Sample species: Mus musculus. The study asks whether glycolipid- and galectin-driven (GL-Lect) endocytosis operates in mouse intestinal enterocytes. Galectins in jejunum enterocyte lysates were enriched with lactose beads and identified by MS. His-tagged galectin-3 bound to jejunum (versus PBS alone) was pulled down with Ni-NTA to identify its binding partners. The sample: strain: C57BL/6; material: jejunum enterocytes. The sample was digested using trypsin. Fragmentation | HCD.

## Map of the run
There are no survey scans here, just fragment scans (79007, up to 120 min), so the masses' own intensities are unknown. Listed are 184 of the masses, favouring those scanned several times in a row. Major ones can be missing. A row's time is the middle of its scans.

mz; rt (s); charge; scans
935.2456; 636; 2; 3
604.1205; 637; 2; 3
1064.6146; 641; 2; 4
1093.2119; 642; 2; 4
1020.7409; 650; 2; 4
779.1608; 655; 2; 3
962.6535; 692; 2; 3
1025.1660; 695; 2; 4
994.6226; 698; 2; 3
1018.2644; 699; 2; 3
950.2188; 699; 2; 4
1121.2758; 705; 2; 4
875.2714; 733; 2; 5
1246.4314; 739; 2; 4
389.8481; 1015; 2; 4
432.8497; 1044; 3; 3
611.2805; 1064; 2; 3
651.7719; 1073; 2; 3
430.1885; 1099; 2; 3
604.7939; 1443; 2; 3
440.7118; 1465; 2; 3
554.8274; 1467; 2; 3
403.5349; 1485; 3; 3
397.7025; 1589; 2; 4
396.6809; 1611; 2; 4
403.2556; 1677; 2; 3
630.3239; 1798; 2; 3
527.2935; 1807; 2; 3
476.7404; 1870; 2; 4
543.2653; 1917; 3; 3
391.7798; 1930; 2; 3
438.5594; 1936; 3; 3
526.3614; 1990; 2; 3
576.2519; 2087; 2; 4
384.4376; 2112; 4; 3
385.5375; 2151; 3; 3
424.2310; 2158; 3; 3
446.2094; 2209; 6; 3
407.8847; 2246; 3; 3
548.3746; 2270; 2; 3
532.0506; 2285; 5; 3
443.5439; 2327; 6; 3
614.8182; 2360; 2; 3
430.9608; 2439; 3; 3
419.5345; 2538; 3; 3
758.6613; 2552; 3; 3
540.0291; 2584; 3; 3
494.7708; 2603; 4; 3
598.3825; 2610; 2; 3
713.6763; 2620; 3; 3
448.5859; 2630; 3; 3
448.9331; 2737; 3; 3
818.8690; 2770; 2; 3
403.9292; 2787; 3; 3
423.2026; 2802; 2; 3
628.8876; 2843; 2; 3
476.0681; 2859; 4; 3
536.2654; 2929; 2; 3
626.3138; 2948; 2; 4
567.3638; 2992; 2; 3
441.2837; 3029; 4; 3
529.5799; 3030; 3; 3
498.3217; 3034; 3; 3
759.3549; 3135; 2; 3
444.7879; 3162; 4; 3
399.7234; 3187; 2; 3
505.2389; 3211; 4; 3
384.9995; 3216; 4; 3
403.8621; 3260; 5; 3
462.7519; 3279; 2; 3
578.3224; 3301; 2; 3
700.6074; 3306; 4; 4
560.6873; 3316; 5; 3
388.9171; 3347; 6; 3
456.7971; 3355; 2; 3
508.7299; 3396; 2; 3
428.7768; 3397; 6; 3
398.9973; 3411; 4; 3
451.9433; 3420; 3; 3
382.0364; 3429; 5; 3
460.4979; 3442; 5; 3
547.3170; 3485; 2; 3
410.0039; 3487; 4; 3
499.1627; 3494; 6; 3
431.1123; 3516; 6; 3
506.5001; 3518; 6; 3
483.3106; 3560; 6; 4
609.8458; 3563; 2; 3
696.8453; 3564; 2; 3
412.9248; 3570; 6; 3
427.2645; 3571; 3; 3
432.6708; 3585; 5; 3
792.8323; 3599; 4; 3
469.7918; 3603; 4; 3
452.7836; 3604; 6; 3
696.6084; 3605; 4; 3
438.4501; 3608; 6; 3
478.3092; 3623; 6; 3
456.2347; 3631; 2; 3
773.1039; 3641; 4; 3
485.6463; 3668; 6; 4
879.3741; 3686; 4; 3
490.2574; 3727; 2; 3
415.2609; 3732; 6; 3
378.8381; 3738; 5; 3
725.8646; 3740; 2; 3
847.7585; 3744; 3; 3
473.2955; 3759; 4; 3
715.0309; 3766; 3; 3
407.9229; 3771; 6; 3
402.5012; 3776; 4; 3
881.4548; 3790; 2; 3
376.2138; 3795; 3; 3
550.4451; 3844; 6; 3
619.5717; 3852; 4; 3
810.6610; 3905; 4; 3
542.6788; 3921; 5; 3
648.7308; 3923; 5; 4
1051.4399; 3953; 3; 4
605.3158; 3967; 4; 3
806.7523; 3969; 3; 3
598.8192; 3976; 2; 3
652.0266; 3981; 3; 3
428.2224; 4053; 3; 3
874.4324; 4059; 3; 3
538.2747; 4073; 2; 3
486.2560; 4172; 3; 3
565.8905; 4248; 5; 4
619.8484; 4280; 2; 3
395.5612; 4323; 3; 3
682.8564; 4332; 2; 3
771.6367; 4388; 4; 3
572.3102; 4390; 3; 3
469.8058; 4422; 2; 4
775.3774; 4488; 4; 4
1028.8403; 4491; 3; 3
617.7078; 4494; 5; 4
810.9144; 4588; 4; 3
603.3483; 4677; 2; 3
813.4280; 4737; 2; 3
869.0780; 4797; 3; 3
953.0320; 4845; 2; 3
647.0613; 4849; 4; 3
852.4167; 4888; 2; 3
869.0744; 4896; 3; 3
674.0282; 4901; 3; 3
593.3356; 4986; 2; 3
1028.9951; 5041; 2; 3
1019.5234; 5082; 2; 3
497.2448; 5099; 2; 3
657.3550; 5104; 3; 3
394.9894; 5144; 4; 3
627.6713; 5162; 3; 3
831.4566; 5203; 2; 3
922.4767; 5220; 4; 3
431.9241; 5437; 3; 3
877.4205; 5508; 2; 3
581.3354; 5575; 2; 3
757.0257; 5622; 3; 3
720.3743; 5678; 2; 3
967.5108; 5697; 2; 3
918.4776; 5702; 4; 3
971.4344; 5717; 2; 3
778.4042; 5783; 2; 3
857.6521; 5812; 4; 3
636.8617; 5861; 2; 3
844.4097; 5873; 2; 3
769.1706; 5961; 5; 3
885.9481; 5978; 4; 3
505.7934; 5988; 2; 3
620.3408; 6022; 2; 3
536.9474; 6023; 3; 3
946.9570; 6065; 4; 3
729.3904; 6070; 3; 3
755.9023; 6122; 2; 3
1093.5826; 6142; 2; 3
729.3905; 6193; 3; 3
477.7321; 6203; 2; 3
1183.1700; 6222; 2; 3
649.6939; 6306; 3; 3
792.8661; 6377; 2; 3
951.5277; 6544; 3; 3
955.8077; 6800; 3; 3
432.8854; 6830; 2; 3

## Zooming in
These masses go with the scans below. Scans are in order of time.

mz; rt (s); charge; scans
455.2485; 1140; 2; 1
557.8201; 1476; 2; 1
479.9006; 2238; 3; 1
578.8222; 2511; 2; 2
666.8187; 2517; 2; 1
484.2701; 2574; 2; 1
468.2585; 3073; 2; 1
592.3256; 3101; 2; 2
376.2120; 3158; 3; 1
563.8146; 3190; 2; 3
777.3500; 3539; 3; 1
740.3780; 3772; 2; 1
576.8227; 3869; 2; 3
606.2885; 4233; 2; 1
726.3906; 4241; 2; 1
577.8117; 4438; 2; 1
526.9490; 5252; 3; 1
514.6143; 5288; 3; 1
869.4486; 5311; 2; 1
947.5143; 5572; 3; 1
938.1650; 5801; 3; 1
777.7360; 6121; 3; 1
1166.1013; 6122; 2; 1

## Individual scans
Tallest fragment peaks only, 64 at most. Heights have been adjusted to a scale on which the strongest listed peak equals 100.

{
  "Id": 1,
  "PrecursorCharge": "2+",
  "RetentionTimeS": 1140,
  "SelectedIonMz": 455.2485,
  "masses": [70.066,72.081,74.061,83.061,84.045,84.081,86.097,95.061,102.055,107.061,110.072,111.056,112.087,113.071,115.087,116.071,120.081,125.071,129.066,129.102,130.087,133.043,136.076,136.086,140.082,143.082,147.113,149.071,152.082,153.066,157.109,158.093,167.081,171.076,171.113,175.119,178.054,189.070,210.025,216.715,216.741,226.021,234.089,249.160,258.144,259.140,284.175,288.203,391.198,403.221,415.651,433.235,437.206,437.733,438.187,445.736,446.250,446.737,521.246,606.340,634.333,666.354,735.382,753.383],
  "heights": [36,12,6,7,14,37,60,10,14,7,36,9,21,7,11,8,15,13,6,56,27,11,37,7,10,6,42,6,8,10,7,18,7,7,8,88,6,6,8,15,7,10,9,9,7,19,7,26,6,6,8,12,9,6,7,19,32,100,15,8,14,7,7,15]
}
Assigned peaks: y1 at 175.119, y5 at 666.354, y6 at 753.383, b4 at 521.246, b5 at 634.333, b6 at 735.382, y1-H2O at 157.109, y1-NH3 at 158.093, y2-NH3 at 259.140, precursor-H2O 2+ at 446.250, precursor-NH3 2+ at 446.737, NYI internal at 391.198, immonium T at 74.061, immonium L/I at 86.097, immonium R-NH3 at 112.087, immonium Y at 136.076
Putative IDs:
1) RSNYITR, 95%

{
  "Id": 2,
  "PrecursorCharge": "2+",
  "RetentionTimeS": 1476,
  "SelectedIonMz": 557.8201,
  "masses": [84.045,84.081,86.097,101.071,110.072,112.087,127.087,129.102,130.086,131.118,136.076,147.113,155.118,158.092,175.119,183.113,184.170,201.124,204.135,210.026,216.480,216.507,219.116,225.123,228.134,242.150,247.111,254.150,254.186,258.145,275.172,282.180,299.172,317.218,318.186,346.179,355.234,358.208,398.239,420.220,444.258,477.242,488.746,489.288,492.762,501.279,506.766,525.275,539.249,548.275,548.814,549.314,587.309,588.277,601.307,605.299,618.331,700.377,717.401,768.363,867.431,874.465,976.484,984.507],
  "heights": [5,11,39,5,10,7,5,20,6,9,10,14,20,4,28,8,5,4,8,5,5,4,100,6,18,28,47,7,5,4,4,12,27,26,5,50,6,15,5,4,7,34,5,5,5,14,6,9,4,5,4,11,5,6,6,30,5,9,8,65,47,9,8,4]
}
Assigned peaks: y1 at 175.119, y4 at 489.288, y5 at 618.331, y6 at 717.401, y8 2+ at 444.258, y9 2+ at 501.279, b2 at 228.134, b3 at 299.172, b4 at 398.239, y1-NH3 at 158.092, y5-NH3 at 601.307, y6-NH3 at 700.377, y9-NH3 2+ at 492.762, precursor-H2O 2+ at 548.814, immonium E-H2O at 84.045, immonium L/I at 86.097, immonium R-NH3 at 112.087
Putative IDs:
1) INAVVETGRR, 99%
Probably mixed in: M[Oxidation]VVYQGGTSR (2+, m/z 557.27): b2 at 247.111, b3 at 346.179, y4 at 420.220, y5 at 477.242, y6 at 605.299, y7 at 768.363, y8 at 867.431

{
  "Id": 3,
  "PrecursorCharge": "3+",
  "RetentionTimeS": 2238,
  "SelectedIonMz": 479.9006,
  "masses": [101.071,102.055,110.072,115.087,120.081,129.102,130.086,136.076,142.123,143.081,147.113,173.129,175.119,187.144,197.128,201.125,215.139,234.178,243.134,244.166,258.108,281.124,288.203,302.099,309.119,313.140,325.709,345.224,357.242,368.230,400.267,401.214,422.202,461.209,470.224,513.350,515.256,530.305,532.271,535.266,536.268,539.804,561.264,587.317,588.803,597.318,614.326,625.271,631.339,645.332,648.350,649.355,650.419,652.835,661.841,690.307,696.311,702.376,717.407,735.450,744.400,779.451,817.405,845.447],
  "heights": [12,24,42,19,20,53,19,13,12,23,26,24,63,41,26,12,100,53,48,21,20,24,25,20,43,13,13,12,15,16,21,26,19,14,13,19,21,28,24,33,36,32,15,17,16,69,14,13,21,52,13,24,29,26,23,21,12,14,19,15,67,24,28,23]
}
Assigned peaks: y1 at 175.119, y3 at 401.214, y4 at 515.256, y5 at 614.326, b5 at 625.271, b5 2+ at 313.140, b6 at 696.311, immonium Q at 101.071, immonium E at 102.055, immonium H at 110.072, immonium F at 120.081
Putative IDs:
1) [Delta:H(2)C(2)]-AFHNEAQVNPER, 30%

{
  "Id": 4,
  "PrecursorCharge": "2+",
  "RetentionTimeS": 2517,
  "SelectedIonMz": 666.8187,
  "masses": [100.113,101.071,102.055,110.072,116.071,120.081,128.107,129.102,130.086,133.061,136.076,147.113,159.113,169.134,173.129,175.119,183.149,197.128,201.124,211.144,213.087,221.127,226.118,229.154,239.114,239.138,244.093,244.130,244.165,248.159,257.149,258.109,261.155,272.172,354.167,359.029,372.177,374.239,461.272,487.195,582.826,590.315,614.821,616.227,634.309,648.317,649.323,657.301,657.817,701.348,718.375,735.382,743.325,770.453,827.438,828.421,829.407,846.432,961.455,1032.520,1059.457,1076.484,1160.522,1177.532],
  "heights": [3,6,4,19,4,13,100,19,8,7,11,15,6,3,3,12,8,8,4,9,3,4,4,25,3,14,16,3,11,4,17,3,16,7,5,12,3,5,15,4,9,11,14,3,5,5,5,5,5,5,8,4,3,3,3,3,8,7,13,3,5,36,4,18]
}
Assigned peaks: y1 at 147.113, y2 at 261.155, y3 at 374.239, y4 at 461.272, y5 at 590.315, y6 at 718.375, y7 at 846.432, y8 at 961.455, y9 at 1076.484, y10 at 1177.532, b2 at 257.149, b3 at 372.177, b6 at 743.325, y1-H2O at 129.102, y1-NH3 at 130.086, y2-NH3 at 244.130, y6-NH3 at 701.348, y7-H2O at 828.421, y7-NH3 at 829.407, y9-NH3 at 1059.457, b2-H2O at 239.138, b3-H2O at 354.167, a1 at 128.107, a2 at 229.154, precursor-H2O 2+ at 657.817, SL-CO internal at 173.129, SL internal at 201.124, DQ internal at 244.093, QE internal at 258.109, immonium Q at 101.071, immonium E at 102.055
Putative IDs:
1) [Acetyl]-ITDDQQESLNK, 80%

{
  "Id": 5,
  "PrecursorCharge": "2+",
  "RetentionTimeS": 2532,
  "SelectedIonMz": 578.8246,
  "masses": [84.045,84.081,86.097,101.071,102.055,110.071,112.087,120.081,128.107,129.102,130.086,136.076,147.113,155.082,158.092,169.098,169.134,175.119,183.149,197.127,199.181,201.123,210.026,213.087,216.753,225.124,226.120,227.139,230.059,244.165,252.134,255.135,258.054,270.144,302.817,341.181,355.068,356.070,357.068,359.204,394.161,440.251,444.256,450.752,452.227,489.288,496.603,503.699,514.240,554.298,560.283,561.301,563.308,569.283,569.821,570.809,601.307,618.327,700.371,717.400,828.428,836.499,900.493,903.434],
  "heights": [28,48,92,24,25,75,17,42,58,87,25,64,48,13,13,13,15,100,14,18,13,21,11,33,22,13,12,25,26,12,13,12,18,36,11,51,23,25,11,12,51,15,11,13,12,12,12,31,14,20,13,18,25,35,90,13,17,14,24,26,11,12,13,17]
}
Relative to scan 2, this peptide measures about 42.01 Da heavier. The peaks in common include that scan's y1, y4, y5, y6 and y8 2+. Shifted by that mass: scan 2's b2 to 270.144, b3 to 341.181, b4 to 440.251.
Assigned peaks: y1 at 175.119, y4 at 489.288, y5 at 618.327, y6 at 717.400, y6 2+ at 359.204, y8 2+ at 444.256, b2 at 270.144, b3 at 341.181, b4 at 440.251, y1-NH3 at 158.092, y5-NH3 at 601.307, y6-NH3 at 700.371, b2-H2O at 252.134, a1 at 128.107, precursor-H2O 2+ at 569.821, immonium E-H2O at 84.045, immonium L/I at 86.097, immonium E at 102.055, immonium R-NH3 at 112.087
Putative IDs:
1) [Acetyl]-INAVVETGRR, 85%

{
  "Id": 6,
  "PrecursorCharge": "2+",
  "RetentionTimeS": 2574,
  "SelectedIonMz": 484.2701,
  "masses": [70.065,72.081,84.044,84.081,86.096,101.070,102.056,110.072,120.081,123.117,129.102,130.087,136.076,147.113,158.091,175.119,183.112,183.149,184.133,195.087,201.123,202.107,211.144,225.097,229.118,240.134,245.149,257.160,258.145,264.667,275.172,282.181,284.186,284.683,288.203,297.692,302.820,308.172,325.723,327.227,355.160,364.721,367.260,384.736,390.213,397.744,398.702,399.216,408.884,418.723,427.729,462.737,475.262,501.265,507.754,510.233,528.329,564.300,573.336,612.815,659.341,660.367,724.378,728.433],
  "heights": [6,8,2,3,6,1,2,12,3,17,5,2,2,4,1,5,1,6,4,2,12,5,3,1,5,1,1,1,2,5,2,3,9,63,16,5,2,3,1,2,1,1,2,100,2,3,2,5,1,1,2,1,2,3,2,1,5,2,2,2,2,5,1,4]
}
Assigned peaks: y1 at 175.119, y2 at 288.203, y5 at 573.336, y6 at 660.367, y7 2+ at 399.216, y8 2+ at 427.729, b3 at 308.172, y1-NH3 at 158.091, y7-H2O 2+ at 390.213, y8-H2O 2+ at 418.723, precursor-H2O 2+ at 475.262, immonium V at 72.081, immonium L/I at 86.096, immonium H at 110.072
Putative IDs:
1) LGHSVADLR, 90%

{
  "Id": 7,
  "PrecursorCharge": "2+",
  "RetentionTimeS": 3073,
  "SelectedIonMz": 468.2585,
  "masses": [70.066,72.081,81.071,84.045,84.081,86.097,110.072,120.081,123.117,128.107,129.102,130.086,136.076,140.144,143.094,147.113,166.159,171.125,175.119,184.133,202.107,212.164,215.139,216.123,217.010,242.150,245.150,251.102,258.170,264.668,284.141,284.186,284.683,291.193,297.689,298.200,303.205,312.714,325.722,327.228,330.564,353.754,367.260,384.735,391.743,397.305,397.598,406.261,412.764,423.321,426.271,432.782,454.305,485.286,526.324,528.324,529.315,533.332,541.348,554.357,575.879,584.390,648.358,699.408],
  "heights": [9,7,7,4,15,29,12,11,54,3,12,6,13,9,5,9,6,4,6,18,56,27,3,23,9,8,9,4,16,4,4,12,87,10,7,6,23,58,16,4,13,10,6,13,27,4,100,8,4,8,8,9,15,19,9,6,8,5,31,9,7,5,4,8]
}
Assigned peaks: none
Putative IDs: no peptide assigned

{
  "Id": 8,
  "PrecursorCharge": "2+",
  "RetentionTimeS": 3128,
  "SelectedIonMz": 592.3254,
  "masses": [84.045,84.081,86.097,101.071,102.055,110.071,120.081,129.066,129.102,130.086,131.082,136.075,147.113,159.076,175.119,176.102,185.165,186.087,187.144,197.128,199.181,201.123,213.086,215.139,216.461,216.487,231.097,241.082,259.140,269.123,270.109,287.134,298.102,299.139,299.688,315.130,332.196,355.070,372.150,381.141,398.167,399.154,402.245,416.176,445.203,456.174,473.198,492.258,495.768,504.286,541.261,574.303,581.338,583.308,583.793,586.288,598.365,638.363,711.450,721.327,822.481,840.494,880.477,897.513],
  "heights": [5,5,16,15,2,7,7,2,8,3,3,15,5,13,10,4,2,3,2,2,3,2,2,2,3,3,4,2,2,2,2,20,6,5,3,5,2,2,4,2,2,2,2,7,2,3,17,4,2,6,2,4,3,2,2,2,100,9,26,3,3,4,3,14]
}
Assigned peaks: y1 at 175.119, y3 at 402.245, y5 at 598.365, y5 2+ at 299.688, y6 at 711.450, y7 at 897.513, b2 at 159.076, b3 at 287.134, b4 at 473.198, y5-NH3 at 581.338, y8-H2O 2+ at 504.286, b3-H2O at 269.123, b3-NH3 at 270.109, b4-NH3 at 456.174, a2 at 131.082, a3 at 259.140, a4 at 445.203, GQ internal at 186.087, PV internal at 197.128, QE[Carbamidomethyl] internal at 315.130, GQE[Carbamidomethyl] internal at 372.150, immonium Q-NH3 at 84.045, immonium L/I at 86.097, immonium Q at 101.071
Putative IDs:
1) TGQE[Carbamidomethyl]IPVNLR, 90%

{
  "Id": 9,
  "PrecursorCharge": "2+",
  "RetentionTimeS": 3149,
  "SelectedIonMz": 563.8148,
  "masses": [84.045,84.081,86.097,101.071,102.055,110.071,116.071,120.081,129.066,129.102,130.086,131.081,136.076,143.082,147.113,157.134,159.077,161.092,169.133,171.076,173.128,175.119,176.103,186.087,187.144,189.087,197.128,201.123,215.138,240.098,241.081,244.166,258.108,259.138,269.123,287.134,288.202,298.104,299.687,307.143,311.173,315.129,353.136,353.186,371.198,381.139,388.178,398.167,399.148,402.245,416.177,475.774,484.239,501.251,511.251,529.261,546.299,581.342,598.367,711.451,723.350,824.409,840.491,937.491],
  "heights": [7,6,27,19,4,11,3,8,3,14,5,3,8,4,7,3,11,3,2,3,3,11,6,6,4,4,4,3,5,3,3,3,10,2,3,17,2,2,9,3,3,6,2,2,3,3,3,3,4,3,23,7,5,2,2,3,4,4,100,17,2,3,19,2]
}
Relative to scan 8, the neutral mass is about 57.02 Da lighter. The peaks in common include scan 8's b2, b3, y1, y3, y5, y5 2+ and y6. Shifted by that mass: scan 8's b4 to 416.177, y7 to 840.491.
Assigned peaks: y1 at 175.119, y2 at 288.202, y3 at 402.245, y5 at 598.367, y5 2+ at 299.687, y6 at 711.451, y7 at 840.491, b2 at 159.077, b3 at 287.134, b4 at 416.177, b5 at 529.261, y5-NH3 at 581.342, y8-H2O 2+ at 475.774, b3-H2O at 269.123, b4-H2O at 398.167, b4-NH3 at 399.148, b5-H2O at 511.251, a2 at 131.081, a3 at 259.138, PV-CO internal at 169.133, GQ internal at 186.087, PV internal at 197.128, QE-H2O internal at 240.098, QE internal at 258.108, PVN internal at 311.173, GQE internal at 315.129, immonium E-H2O at 84.045, immonium L/I at 86.097, immonium Q at 101.071, immonium E at 102.055
Putative IDs:
1) TGQEIPVNLR, 99%

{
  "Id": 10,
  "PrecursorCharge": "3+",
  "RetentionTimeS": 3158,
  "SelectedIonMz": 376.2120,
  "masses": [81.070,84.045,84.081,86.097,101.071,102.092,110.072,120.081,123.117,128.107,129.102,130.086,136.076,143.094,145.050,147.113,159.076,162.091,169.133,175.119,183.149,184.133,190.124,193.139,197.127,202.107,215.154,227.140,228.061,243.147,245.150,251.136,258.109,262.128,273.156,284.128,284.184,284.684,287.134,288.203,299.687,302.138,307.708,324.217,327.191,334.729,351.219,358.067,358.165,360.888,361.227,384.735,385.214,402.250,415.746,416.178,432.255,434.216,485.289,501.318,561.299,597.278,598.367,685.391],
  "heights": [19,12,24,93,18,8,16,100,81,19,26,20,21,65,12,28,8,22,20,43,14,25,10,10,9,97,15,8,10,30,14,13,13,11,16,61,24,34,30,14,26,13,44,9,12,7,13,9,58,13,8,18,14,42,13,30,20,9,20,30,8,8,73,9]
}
The same neutral mass as scan 9, at another charge and at about the same time. Shared peaks include that scan's b2, b3, b4, y1, y2, y3, y5 and y5 2+.
Assigned peaks: y1 at 175.119, y2 at 288.203, y3 at 402.250, y4 at 501.318, y5 at 598.367, y5 2+ at 299.687, b2 at 159.076, b3 at 287.134, b4 at 416.178, immonium E-H2O at 84.045, immonium L/I at 86.097, immonium Q at 101.071
Putative IDs:
1) TGQEIPVNLR, 99%

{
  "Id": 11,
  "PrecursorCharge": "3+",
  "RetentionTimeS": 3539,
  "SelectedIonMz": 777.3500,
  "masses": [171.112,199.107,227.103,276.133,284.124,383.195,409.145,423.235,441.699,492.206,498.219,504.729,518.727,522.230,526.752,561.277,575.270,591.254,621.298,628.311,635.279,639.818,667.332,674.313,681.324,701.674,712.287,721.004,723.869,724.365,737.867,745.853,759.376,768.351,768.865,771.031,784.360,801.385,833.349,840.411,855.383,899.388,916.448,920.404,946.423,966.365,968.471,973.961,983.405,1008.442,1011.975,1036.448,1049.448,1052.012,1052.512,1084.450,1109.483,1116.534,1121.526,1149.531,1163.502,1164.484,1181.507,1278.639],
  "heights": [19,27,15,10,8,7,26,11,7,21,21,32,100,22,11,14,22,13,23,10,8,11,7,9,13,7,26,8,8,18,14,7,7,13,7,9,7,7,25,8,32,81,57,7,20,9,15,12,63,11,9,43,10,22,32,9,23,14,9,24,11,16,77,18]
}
Assigned peaks: none
Putative IDs: no peptide assigned

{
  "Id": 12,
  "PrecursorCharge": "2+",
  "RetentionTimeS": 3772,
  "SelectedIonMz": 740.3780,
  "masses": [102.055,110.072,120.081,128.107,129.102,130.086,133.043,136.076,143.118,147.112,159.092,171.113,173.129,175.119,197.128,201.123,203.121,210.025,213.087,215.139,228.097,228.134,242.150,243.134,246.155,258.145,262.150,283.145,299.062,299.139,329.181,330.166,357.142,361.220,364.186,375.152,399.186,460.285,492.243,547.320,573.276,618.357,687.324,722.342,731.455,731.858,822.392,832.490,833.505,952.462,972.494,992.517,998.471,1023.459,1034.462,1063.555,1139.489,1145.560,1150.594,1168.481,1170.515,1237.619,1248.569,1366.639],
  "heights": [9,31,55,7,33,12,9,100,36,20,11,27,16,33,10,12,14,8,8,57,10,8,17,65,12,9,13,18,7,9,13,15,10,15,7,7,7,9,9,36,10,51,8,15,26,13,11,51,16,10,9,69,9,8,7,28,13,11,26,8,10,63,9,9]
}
Assigned peaks: y1 at 175.119, y2 at 262.150, y3 at 361.220, y4 at 460.285, y5 at 547.320, y6 at 618.357, y8 at 832.490, y9 at 992.517, y10 at 1063.555, y11 at 1150.594, y12 at 1237.619, b2 at 243.134, b3 at 330.166, b4-H2O at 399.186, a2 at 215.139, precursor-NH3 2+ at 731.858, ASV internal at 258.145, ESSA internal at 375.152, immonium E at 102.055, immonium C(cam) at 133.043
Putative IDs:
1) IESSAC[Carbamidomethyl]TLASVVSR, 99%

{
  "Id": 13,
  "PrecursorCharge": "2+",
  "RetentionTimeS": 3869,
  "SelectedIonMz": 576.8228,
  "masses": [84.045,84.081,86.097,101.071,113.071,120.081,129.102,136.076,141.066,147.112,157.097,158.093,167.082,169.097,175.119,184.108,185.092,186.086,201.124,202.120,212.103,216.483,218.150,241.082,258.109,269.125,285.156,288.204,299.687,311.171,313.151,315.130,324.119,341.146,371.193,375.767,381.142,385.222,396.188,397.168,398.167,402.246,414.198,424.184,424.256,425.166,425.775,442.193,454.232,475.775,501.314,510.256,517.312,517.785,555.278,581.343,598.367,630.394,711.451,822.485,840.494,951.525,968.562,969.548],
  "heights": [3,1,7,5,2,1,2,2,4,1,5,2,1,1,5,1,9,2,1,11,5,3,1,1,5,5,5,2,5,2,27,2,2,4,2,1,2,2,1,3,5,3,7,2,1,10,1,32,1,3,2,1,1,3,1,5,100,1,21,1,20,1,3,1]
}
Relative to scan 9, this peptide measures about 26.02 Da heavier. The peaks in common include that scan's y1, y2, y3, y5, y5 2+, y6 and y7. Moved by the same mass: that scan's b2 to 185.092, b3 to 313.151, b4 to 442.193, b5 to 555.278.
Assigned peaks: y1 at 175.119, y2 at 288.204, y3 at 402.246, y4 at 501.314, y5 at 598.367, y5 2+ at 299.687, y6 at 711.451, y7 at 840.494, b2 at 185.092, b3 at 313.151, b4 at 442.193, b5 at 555.278, y1-NH3 at 158.093, y3-NH3 at 385.222, y5-NH3 at 581.343, y7-H2O at 822.485, y8-NH3 at 951.525, y8-H2O 2+ at 475.775, b2-H2O at 167.082, b4-H2O at 424.184, b4-NH3 at 425.166, a2 at 157.097, a3 at 285.156, a4 at 414.198, GQ internal at 186.086, QE internal at 258.109, PVN internal at 311.171, GQE internal at 315.130, QEI internal at 371.193, IPVN internal at 424.256, immonium E-H2O at 84.045, immonium L/I at 86.097, immonium Q at 101.071
Putative IDs:
1) [Delta:H(2)C(2)]-TGQEIPVNLR, 85%

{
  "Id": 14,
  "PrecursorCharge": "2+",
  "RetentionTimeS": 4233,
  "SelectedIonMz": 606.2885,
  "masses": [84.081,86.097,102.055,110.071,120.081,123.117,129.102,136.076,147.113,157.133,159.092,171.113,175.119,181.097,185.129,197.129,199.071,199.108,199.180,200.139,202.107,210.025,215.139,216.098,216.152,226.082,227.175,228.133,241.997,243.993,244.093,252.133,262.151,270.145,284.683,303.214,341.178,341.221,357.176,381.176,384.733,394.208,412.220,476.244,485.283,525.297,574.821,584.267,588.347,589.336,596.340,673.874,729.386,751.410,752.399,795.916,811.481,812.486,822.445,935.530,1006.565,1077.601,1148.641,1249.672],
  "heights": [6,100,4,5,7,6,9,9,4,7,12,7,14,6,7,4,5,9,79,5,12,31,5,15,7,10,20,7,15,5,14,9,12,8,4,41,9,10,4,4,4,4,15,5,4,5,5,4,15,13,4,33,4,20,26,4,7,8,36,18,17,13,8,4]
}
Assigned peaks: y1 at 175.119, y2 at 262.151, y4 at 476.244, y5 at 589.336, y6 at 752.399, immonium L/I at 86.097, immonium Y at 136.076, immonium W at 159.092
Putative IDs:
1) GDTWYLVDSR, 99%

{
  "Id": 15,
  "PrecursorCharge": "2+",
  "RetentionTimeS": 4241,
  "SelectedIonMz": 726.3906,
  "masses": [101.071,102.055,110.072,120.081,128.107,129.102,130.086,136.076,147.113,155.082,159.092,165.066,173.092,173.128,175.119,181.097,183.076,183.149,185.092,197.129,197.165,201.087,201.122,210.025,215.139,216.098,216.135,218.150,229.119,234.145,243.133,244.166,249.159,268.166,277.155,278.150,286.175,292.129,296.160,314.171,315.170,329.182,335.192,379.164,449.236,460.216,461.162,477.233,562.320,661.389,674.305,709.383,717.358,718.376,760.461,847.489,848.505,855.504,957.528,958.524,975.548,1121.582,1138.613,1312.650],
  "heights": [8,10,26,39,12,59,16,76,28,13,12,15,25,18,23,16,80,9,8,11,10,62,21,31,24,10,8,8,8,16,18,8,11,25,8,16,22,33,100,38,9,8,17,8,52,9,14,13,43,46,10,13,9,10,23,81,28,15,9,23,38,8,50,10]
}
Assigned peaks: y1 at 147.113, y2 at 234.145, y3 at 335.192, y4 at 449.236, y5 at 562.320, y6 at 661.389, y7 at 760.461, y8 at 847.489, y9 at 975.548, y10 at 1138.613, b2 at 201.087, b3 at 314.171, b4 at 477.233, y1-H2O at 129.102, y1-NH3 at 130.086, y2-H2O at 216.135, y9-H2O at 957.528, y9-NH3 at 958.524, y10-NH3 at 1121.582, b2-H2O at 183.076, b3-H2O at 296.160, a2 at 173.092, a3 at 286.175, SI-CO internal at 173.128, SI internal at 201.122, QS internal at 216.098, IY-CO internal at 249.159, IY internal at 277.155, YQ internal at 292.129, INT internal at 329.182, YQS internal at 379.164, immonium Q at 101.071, immonium Y at 136.076
Putative IDs:
1) [Acetyl]-ASIYQSVVINTSK, 90%

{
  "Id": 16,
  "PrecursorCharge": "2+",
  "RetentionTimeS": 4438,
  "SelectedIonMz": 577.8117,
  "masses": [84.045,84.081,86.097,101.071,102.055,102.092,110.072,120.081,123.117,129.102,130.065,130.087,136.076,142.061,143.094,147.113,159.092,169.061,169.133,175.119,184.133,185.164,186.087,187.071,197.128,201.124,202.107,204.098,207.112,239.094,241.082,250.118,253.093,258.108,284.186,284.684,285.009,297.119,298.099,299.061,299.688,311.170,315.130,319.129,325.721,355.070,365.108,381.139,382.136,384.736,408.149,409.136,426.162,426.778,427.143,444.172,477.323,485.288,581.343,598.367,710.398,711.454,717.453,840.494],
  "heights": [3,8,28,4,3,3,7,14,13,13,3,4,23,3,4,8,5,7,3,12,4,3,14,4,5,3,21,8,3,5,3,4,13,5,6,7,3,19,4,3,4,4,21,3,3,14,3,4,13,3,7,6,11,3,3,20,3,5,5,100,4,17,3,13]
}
Compared with scan 9, this peptide measures about 27.99 Da heavier. Recurring here: scan 9's y1, y5, y5 2+, y6 and y7. Moved by the same mass: that scan's b2 to 187.071, b3 to 315.130, b4 to 444.172.
Assigned peaks: y1 at 175.119, y5 at 598.367, y5 2+ at 299.688, y6 at 711.454, y7 at 840.494, b2 at 187.071, b3 at 315.130, b4 at 444.172, y5-NH3 at 581.343, b2-H2O at 169.061, b3-H2O at 297.119, b4-H2O at 426.162, b4-NH3 at 427.143, a1 at 102.055, PV-CO internal at 169.133, GQ internal at 186.087, PV internal at 197.128, QE internal at 258.108, PVN internal at 311.170, immonium E-H2O at 84.045, immonium L/I at 86.097, immonium Q at 101.071
Putative IDs:
1) [Formyl]-TGQEIPVNLR, 80%

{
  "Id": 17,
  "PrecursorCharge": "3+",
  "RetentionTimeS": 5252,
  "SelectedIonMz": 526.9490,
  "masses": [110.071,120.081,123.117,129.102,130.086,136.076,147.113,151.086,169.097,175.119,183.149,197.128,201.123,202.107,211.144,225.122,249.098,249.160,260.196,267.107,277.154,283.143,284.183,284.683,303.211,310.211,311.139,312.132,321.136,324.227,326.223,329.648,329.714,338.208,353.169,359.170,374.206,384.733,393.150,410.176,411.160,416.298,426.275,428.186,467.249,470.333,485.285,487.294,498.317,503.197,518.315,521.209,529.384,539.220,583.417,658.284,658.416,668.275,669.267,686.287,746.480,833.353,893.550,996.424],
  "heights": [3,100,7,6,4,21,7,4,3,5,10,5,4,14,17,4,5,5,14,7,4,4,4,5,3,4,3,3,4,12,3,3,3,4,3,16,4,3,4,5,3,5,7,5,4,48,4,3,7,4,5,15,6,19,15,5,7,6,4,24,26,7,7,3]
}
Assigned peaks: y1 at 147.113, y2 at 260.196, y4 at 470.333, y5 at 583.417, y6 at 746.480, y7 at 893.550, b2 at 267.107, b4 at 411.160, b5 at 539.220, b6 at 686.287, b7 at 833.353, b8 at 996.424, y1-H2O at 129.102, y1-NH3 at 130.086, b2-H2O at 249.098, b4-H2O at 393.150, b5-H2O at 521.209, b6-H2O at 668.275, b6-NH3 at 669.267, LP-CO internal at 183.149, LP internal at 211.144, YL-CO internal at 249.160, YL internal at 277.154, FY-CO internal at 283.143, FY internal at 311.139, LPI internal at 324.227, YLP internal at 374.206, HGSQ internal at 410.176, YLPI internal at 487.294, immonium H at 110.071, immonium F at 120.081, immonium Y at 136.076
Putative IDs:
1) EHGSQFFYLPIIK, 99%

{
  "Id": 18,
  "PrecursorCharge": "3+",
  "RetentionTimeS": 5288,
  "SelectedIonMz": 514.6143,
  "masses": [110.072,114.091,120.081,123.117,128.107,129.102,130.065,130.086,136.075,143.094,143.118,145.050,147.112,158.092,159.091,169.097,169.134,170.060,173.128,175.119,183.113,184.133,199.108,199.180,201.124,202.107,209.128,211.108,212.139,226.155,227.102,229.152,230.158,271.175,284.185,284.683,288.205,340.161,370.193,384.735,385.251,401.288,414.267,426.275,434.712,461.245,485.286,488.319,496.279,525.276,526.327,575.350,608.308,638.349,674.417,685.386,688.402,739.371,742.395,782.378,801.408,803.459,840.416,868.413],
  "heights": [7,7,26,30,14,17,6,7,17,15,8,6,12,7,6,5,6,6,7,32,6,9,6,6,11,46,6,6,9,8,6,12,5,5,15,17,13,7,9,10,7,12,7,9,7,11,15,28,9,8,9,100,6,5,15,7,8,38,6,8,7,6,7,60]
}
Assigned peaks: y1 at 175.119, y2 at 288.205, y3 at 401.288, y4 at 488.319, y5 at 575.350, y6 at 674.417, y7 at 803.459, b4 at 525.276, b6 at 739.371, b6 2+ at 370.193, b7 at 868.413, b7 2+ at 434.712, y1-NH3 at 158.092, y2-NH3 at 271.175, a2 at 226.155, a7 at 840.416, SL-CO internal at 173.128, SL-H2O internal at 183.113, SL internal at 201.124
Putative IDs:
1) [Delta:H(2)C(2)]-NLRDVDEVSSLLR, 80%

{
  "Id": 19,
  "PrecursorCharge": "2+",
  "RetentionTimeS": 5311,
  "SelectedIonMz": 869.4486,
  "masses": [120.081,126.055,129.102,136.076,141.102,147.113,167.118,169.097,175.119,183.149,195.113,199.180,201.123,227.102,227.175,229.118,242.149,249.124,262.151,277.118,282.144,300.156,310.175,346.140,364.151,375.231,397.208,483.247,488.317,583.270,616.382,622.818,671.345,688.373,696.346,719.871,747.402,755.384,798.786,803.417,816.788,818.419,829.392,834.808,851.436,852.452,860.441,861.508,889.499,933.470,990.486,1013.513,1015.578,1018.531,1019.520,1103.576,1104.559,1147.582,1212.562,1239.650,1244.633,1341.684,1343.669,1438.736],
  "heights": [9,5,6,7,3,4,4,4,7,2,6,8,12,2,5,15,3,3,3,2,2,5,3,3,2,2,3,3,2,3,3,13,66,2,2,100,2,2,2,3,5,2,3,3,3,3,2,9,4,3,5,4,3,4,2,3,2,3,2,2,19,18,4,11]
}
Assigned peaks: y1 at 175.119, y2 at 262.151, y3 at 375.231, y4 at 488.317, y5 at 616.382, y7 at 889.499, y8 at 1018.531, y9 at 1147.582, y10 at 1244.633, y10 2+ at 622.818, y11 at 1341.684, y11 2+ at 671.345, y12 at 1438.736, y12 2+ at 719.871, y13 2+ at 755.384, b2 at 229.118, b3 at 300.156, b4 at 397.208, y14-NH3 2+ at 803.417, b3-H2O at 282.144, a2 at 201.123, precursor-H2O 2+ at 860.441, AP-CO internal at 141.102, PP-CO internal at 167.118, AP internal at 169.097, PP internal at 195.113, LI-CO internal at 199.180, PE internal at 227.102, LI internal at 227.175, LQ internal at 242.149
Putative IDs:
1) DLAPPPEEC[Carbamidomethyl]LQLISR, 99%

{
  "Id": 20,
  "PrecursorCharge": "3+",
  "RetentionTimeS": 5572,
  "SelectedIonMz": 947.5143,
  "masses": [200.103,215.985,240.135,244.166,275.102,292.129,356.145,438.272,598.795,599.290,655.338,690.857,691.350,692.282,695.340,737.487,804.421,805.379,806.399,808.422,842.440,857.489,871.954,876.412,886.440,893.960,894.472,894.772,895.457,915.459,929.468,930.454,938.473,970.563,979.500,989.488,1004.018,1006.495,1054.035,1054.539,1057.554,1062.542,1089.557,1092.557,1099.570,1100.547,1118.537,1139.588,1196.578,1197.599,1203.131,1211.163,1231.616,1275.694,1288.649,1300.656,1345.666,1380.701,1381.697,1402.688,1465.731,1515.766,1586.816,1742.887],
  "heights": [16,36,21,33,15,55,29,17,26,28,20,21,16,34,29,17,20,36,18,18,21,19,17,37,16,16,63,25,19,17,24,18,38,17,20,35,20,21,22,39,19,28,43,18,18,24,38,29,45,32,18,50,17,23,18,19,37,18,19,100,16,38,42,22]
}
Assigned peaks: y5 at 692.282, y6 at 805.379, y7 at 876.412, y8 at 989.488, y9 at 1118.537, y10 at 1231.616, y11 at 1288.649, y12 at 1345.666, y13 at 1402.688, y14 at 1515.766, y15 at 1586.816, y17 at 1742.887, y17 2+ at 871.954, y24 2+ at 1211.163, b2 at 292.129, b8 at 857.489, b9 at 970.563, y9-H2O at 1100.547, y21-H2O 2+ at 1054.539, b2-NH3 at 275.102, PVVAA internal at 438.272
Putative IDs:
1) YQKPVVAAIQGVALGGGLELALGC[Carbamidomethyl]HYR, 99%

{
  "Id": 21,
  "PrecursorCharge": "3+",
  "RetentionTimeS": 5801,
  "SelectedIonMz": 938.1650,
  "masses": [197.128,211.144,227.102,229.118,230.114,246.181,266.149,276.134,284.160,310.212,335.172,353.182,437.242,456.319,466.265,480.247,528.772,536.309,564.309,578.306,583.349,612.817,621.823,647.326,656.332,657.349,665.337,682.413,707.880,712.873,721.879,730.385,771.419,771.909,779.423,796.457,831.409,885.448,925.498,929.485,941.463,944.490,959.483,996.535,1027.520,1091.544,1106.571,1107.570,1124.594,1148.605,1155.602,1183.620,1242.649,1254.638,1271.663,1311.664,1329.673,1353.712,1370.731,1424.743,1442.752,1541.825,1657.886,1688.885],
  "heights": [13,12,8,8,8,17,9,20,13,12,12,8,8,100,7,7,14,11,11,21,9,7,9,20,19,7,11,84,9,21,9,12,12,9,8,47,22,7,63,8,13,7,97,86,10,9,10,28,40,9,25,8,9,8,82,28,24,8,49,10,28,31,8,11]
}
Assigned peaks: y2 at 246.181, y4 at 456.319, y6 at 682.413, y7 at 796.457, y8 at 925.498, y9 at 996.535, y10 at 1124.594, y11 at 1271.663, y12 at 1370.731, y15 at 1657.886, y20 2+ at 1106.571, b6 at 730.385, b8 at 959.483, b8 2+ at 480.247, b9 2+ at 528.772, b10 at 1155.602, b10 2+ at 578.306, b11 at 1242.649, b11 2+ at 621.823, b12 at 1329.673, b12 2+ at 665.337, b13 at 1442.752, b13 2+ at 721.879, b14 at 1541.825, b14 2+ at 771.419, b15 at 1688.885, b17 2+ at 944.490, y7-NH3 at 779.423, y10-NH3 at 1107.570, y11-NH3 at 1254.638, y12-NH3 at 1353.712, b4-NH3 at 437.242, b8-H2O at 941.463, b11-H2O 2+ at 612.817, b12-H2O at 1311.664, b12-H2O 2+ at 656.332, b13-H2O at 1424.743, b13-H2O 2+ at 712.873, PV internal at 197.128, PL internal at 211.144, PE internal at 227.102, LD internal at 229.118, TQ internal at 230.114, PVS-H2O internal at 266.149, FQ internal at 276.134, PVS internal at 284.160, PLV internal at 310.212, PEPLV internal at 536.309, PVSSIV internal at 583.349
Putative IDs:
1) KPLDFETQPVSSIVFQAENPEPLVK, 99%

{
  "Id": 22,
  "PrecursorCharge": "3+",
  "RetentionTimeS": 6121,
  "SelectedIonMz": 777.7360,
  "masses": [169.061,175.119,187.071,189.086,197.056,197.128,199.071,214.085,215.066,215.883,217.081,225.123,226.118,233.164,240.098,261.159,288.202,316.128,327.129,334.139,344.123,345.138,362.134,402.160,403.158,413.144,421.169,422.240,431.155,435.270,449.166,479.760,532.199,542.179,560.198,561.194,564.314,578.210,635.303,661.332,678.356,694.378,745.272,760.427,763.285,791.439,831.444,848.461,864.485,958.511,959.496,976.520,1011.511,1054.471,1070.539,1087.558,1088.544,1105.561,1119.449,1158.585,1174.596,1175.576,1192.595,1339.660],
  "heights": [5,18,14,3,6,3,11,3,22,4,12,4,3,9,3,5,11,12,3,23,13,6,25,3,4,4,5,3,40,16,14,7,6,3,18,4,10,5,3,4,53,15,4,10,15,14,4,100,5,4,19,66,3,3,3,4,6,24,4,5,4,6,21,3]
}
Assigned peaks: y6 at 694.378, y8 at 864.485, y9 at 1011.511, y10 at 1158.585, b2 at 261.159, b6 at 635.303, a2 at 233.164
Putative IDs:
1) FLSSEAPQITVFM[Oxidation]AVPTVYSK, 90%

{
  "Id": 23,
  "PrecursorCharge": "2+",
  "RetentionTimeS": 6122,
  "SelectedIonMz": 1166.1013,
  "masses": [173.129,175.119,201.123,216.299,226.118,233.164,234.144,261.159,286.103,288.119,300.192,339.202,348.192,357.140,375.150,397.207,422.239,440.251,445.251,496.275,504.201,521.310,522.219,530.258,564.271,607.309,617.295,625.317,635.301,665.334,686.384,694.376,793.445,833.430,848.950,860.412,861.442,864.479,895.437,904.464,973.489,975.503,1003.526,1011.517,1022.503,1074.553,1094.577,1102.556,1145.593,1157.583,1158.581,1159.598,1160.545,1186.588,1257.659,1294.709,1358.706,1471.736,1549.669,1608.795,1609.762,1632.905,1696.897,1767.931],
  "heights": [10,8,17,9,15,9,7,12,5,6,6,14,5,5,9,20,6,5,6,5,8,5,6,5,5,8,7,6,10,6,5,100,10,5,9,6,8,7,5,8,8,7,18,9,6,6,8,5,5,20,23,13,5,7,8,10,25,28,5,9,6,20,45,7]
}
Same neutral mass as scan 22, at another charge and at about the same time. The peaks in common include that scan's b2, b6, y6, y8, y9 and y10.
Assigned peaks: y2 at 234.144, y3 at 397.207, y4 at 496.275, y6 at 694.376, y7 at 793.445, y8 at 864.479, y9 at 1011.517, y10 at 1158.581, y11 at 1257.659, y12 at 1358.706, y15 at 1696.897, y15 2+ at 848.950, y16 at 1767.931, b2 at 261.159, b3 at 348.192, b5 at 564.271, b6 at 635.301, b8 at 860.412, b9 at 973.489, b10 at 1074.553, y12-CH4SO at 1294.709, y15-CH4SO at 1632.905, b6-H2O at 617.295, a2 at 233.164, a6 at 607.309, precursor-NH3 2+ at 1157.583, LS-CO internal at 173.129, LS internal at 201.123, PQ internal at 226.118, SEA internal at 288.119, PQI internal at 339.202, SSEA internal at 375.150, PQIT internal at 440.251, PQITVF internal at 686.384
Putative IDs:
1) FLSSEAPQITVFM[Oxidation]AVPTVYSK, 99%

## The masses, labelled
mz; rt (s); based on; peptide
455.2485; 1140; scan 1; RSNYITR
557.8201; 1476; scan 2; INAVVETGRR
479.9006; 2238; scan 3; [Delta:H(2)C(2)]-AFHNEAQVNPER (only a guess)
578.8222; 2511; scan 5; [Acetyl]-INAVVETGRR
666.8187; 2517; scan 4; [Acetyl]-ITDDQQESLNK (uncertain)
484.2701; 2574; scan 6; LGHSVADLR
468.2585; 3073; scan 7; no label
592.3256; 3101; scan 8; TGQE[Carbamidomethyl]IPVNLR
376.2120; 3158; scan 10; TGQEIPVNLR
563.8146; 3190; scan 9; TGQEIPVNLR
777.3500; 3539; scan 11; no label
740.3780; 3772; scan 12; IESSAC[Carbamidomethyl]TLASVVSR
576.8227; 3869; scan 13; [Delta:H(2)C(2)]-TGQEIPVNLR
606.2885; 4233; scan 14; GDTWYLVDSR
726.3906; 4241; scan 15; [Acetyl]-ASIYQSVVINTSK
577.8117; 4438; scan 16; [Formyl]-TGQEIPVNLR (uncertain)
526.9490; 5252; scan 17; EHGSQFFYLPIIK
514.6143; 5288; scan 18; [Delta:H(2)C(2)]-NLRDVDEVSSLLR (uncertain)
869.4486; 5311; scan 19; DLAPPPEEC[Carbamidomethyl]LQLISR
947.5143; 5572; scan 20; YQKPVVAAIQGVALGGGLELALGC[Carbamidomethyl]HYR
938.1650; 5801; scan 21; KPLDFETQPVSSIVFQAENPEPLVK
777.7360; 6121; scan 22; FLSSEAPQITVFM[Oxidation]AVPTVYSK
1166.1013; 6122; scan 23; FLSSEAPQITVFM[Oxidation]AVPTVYSK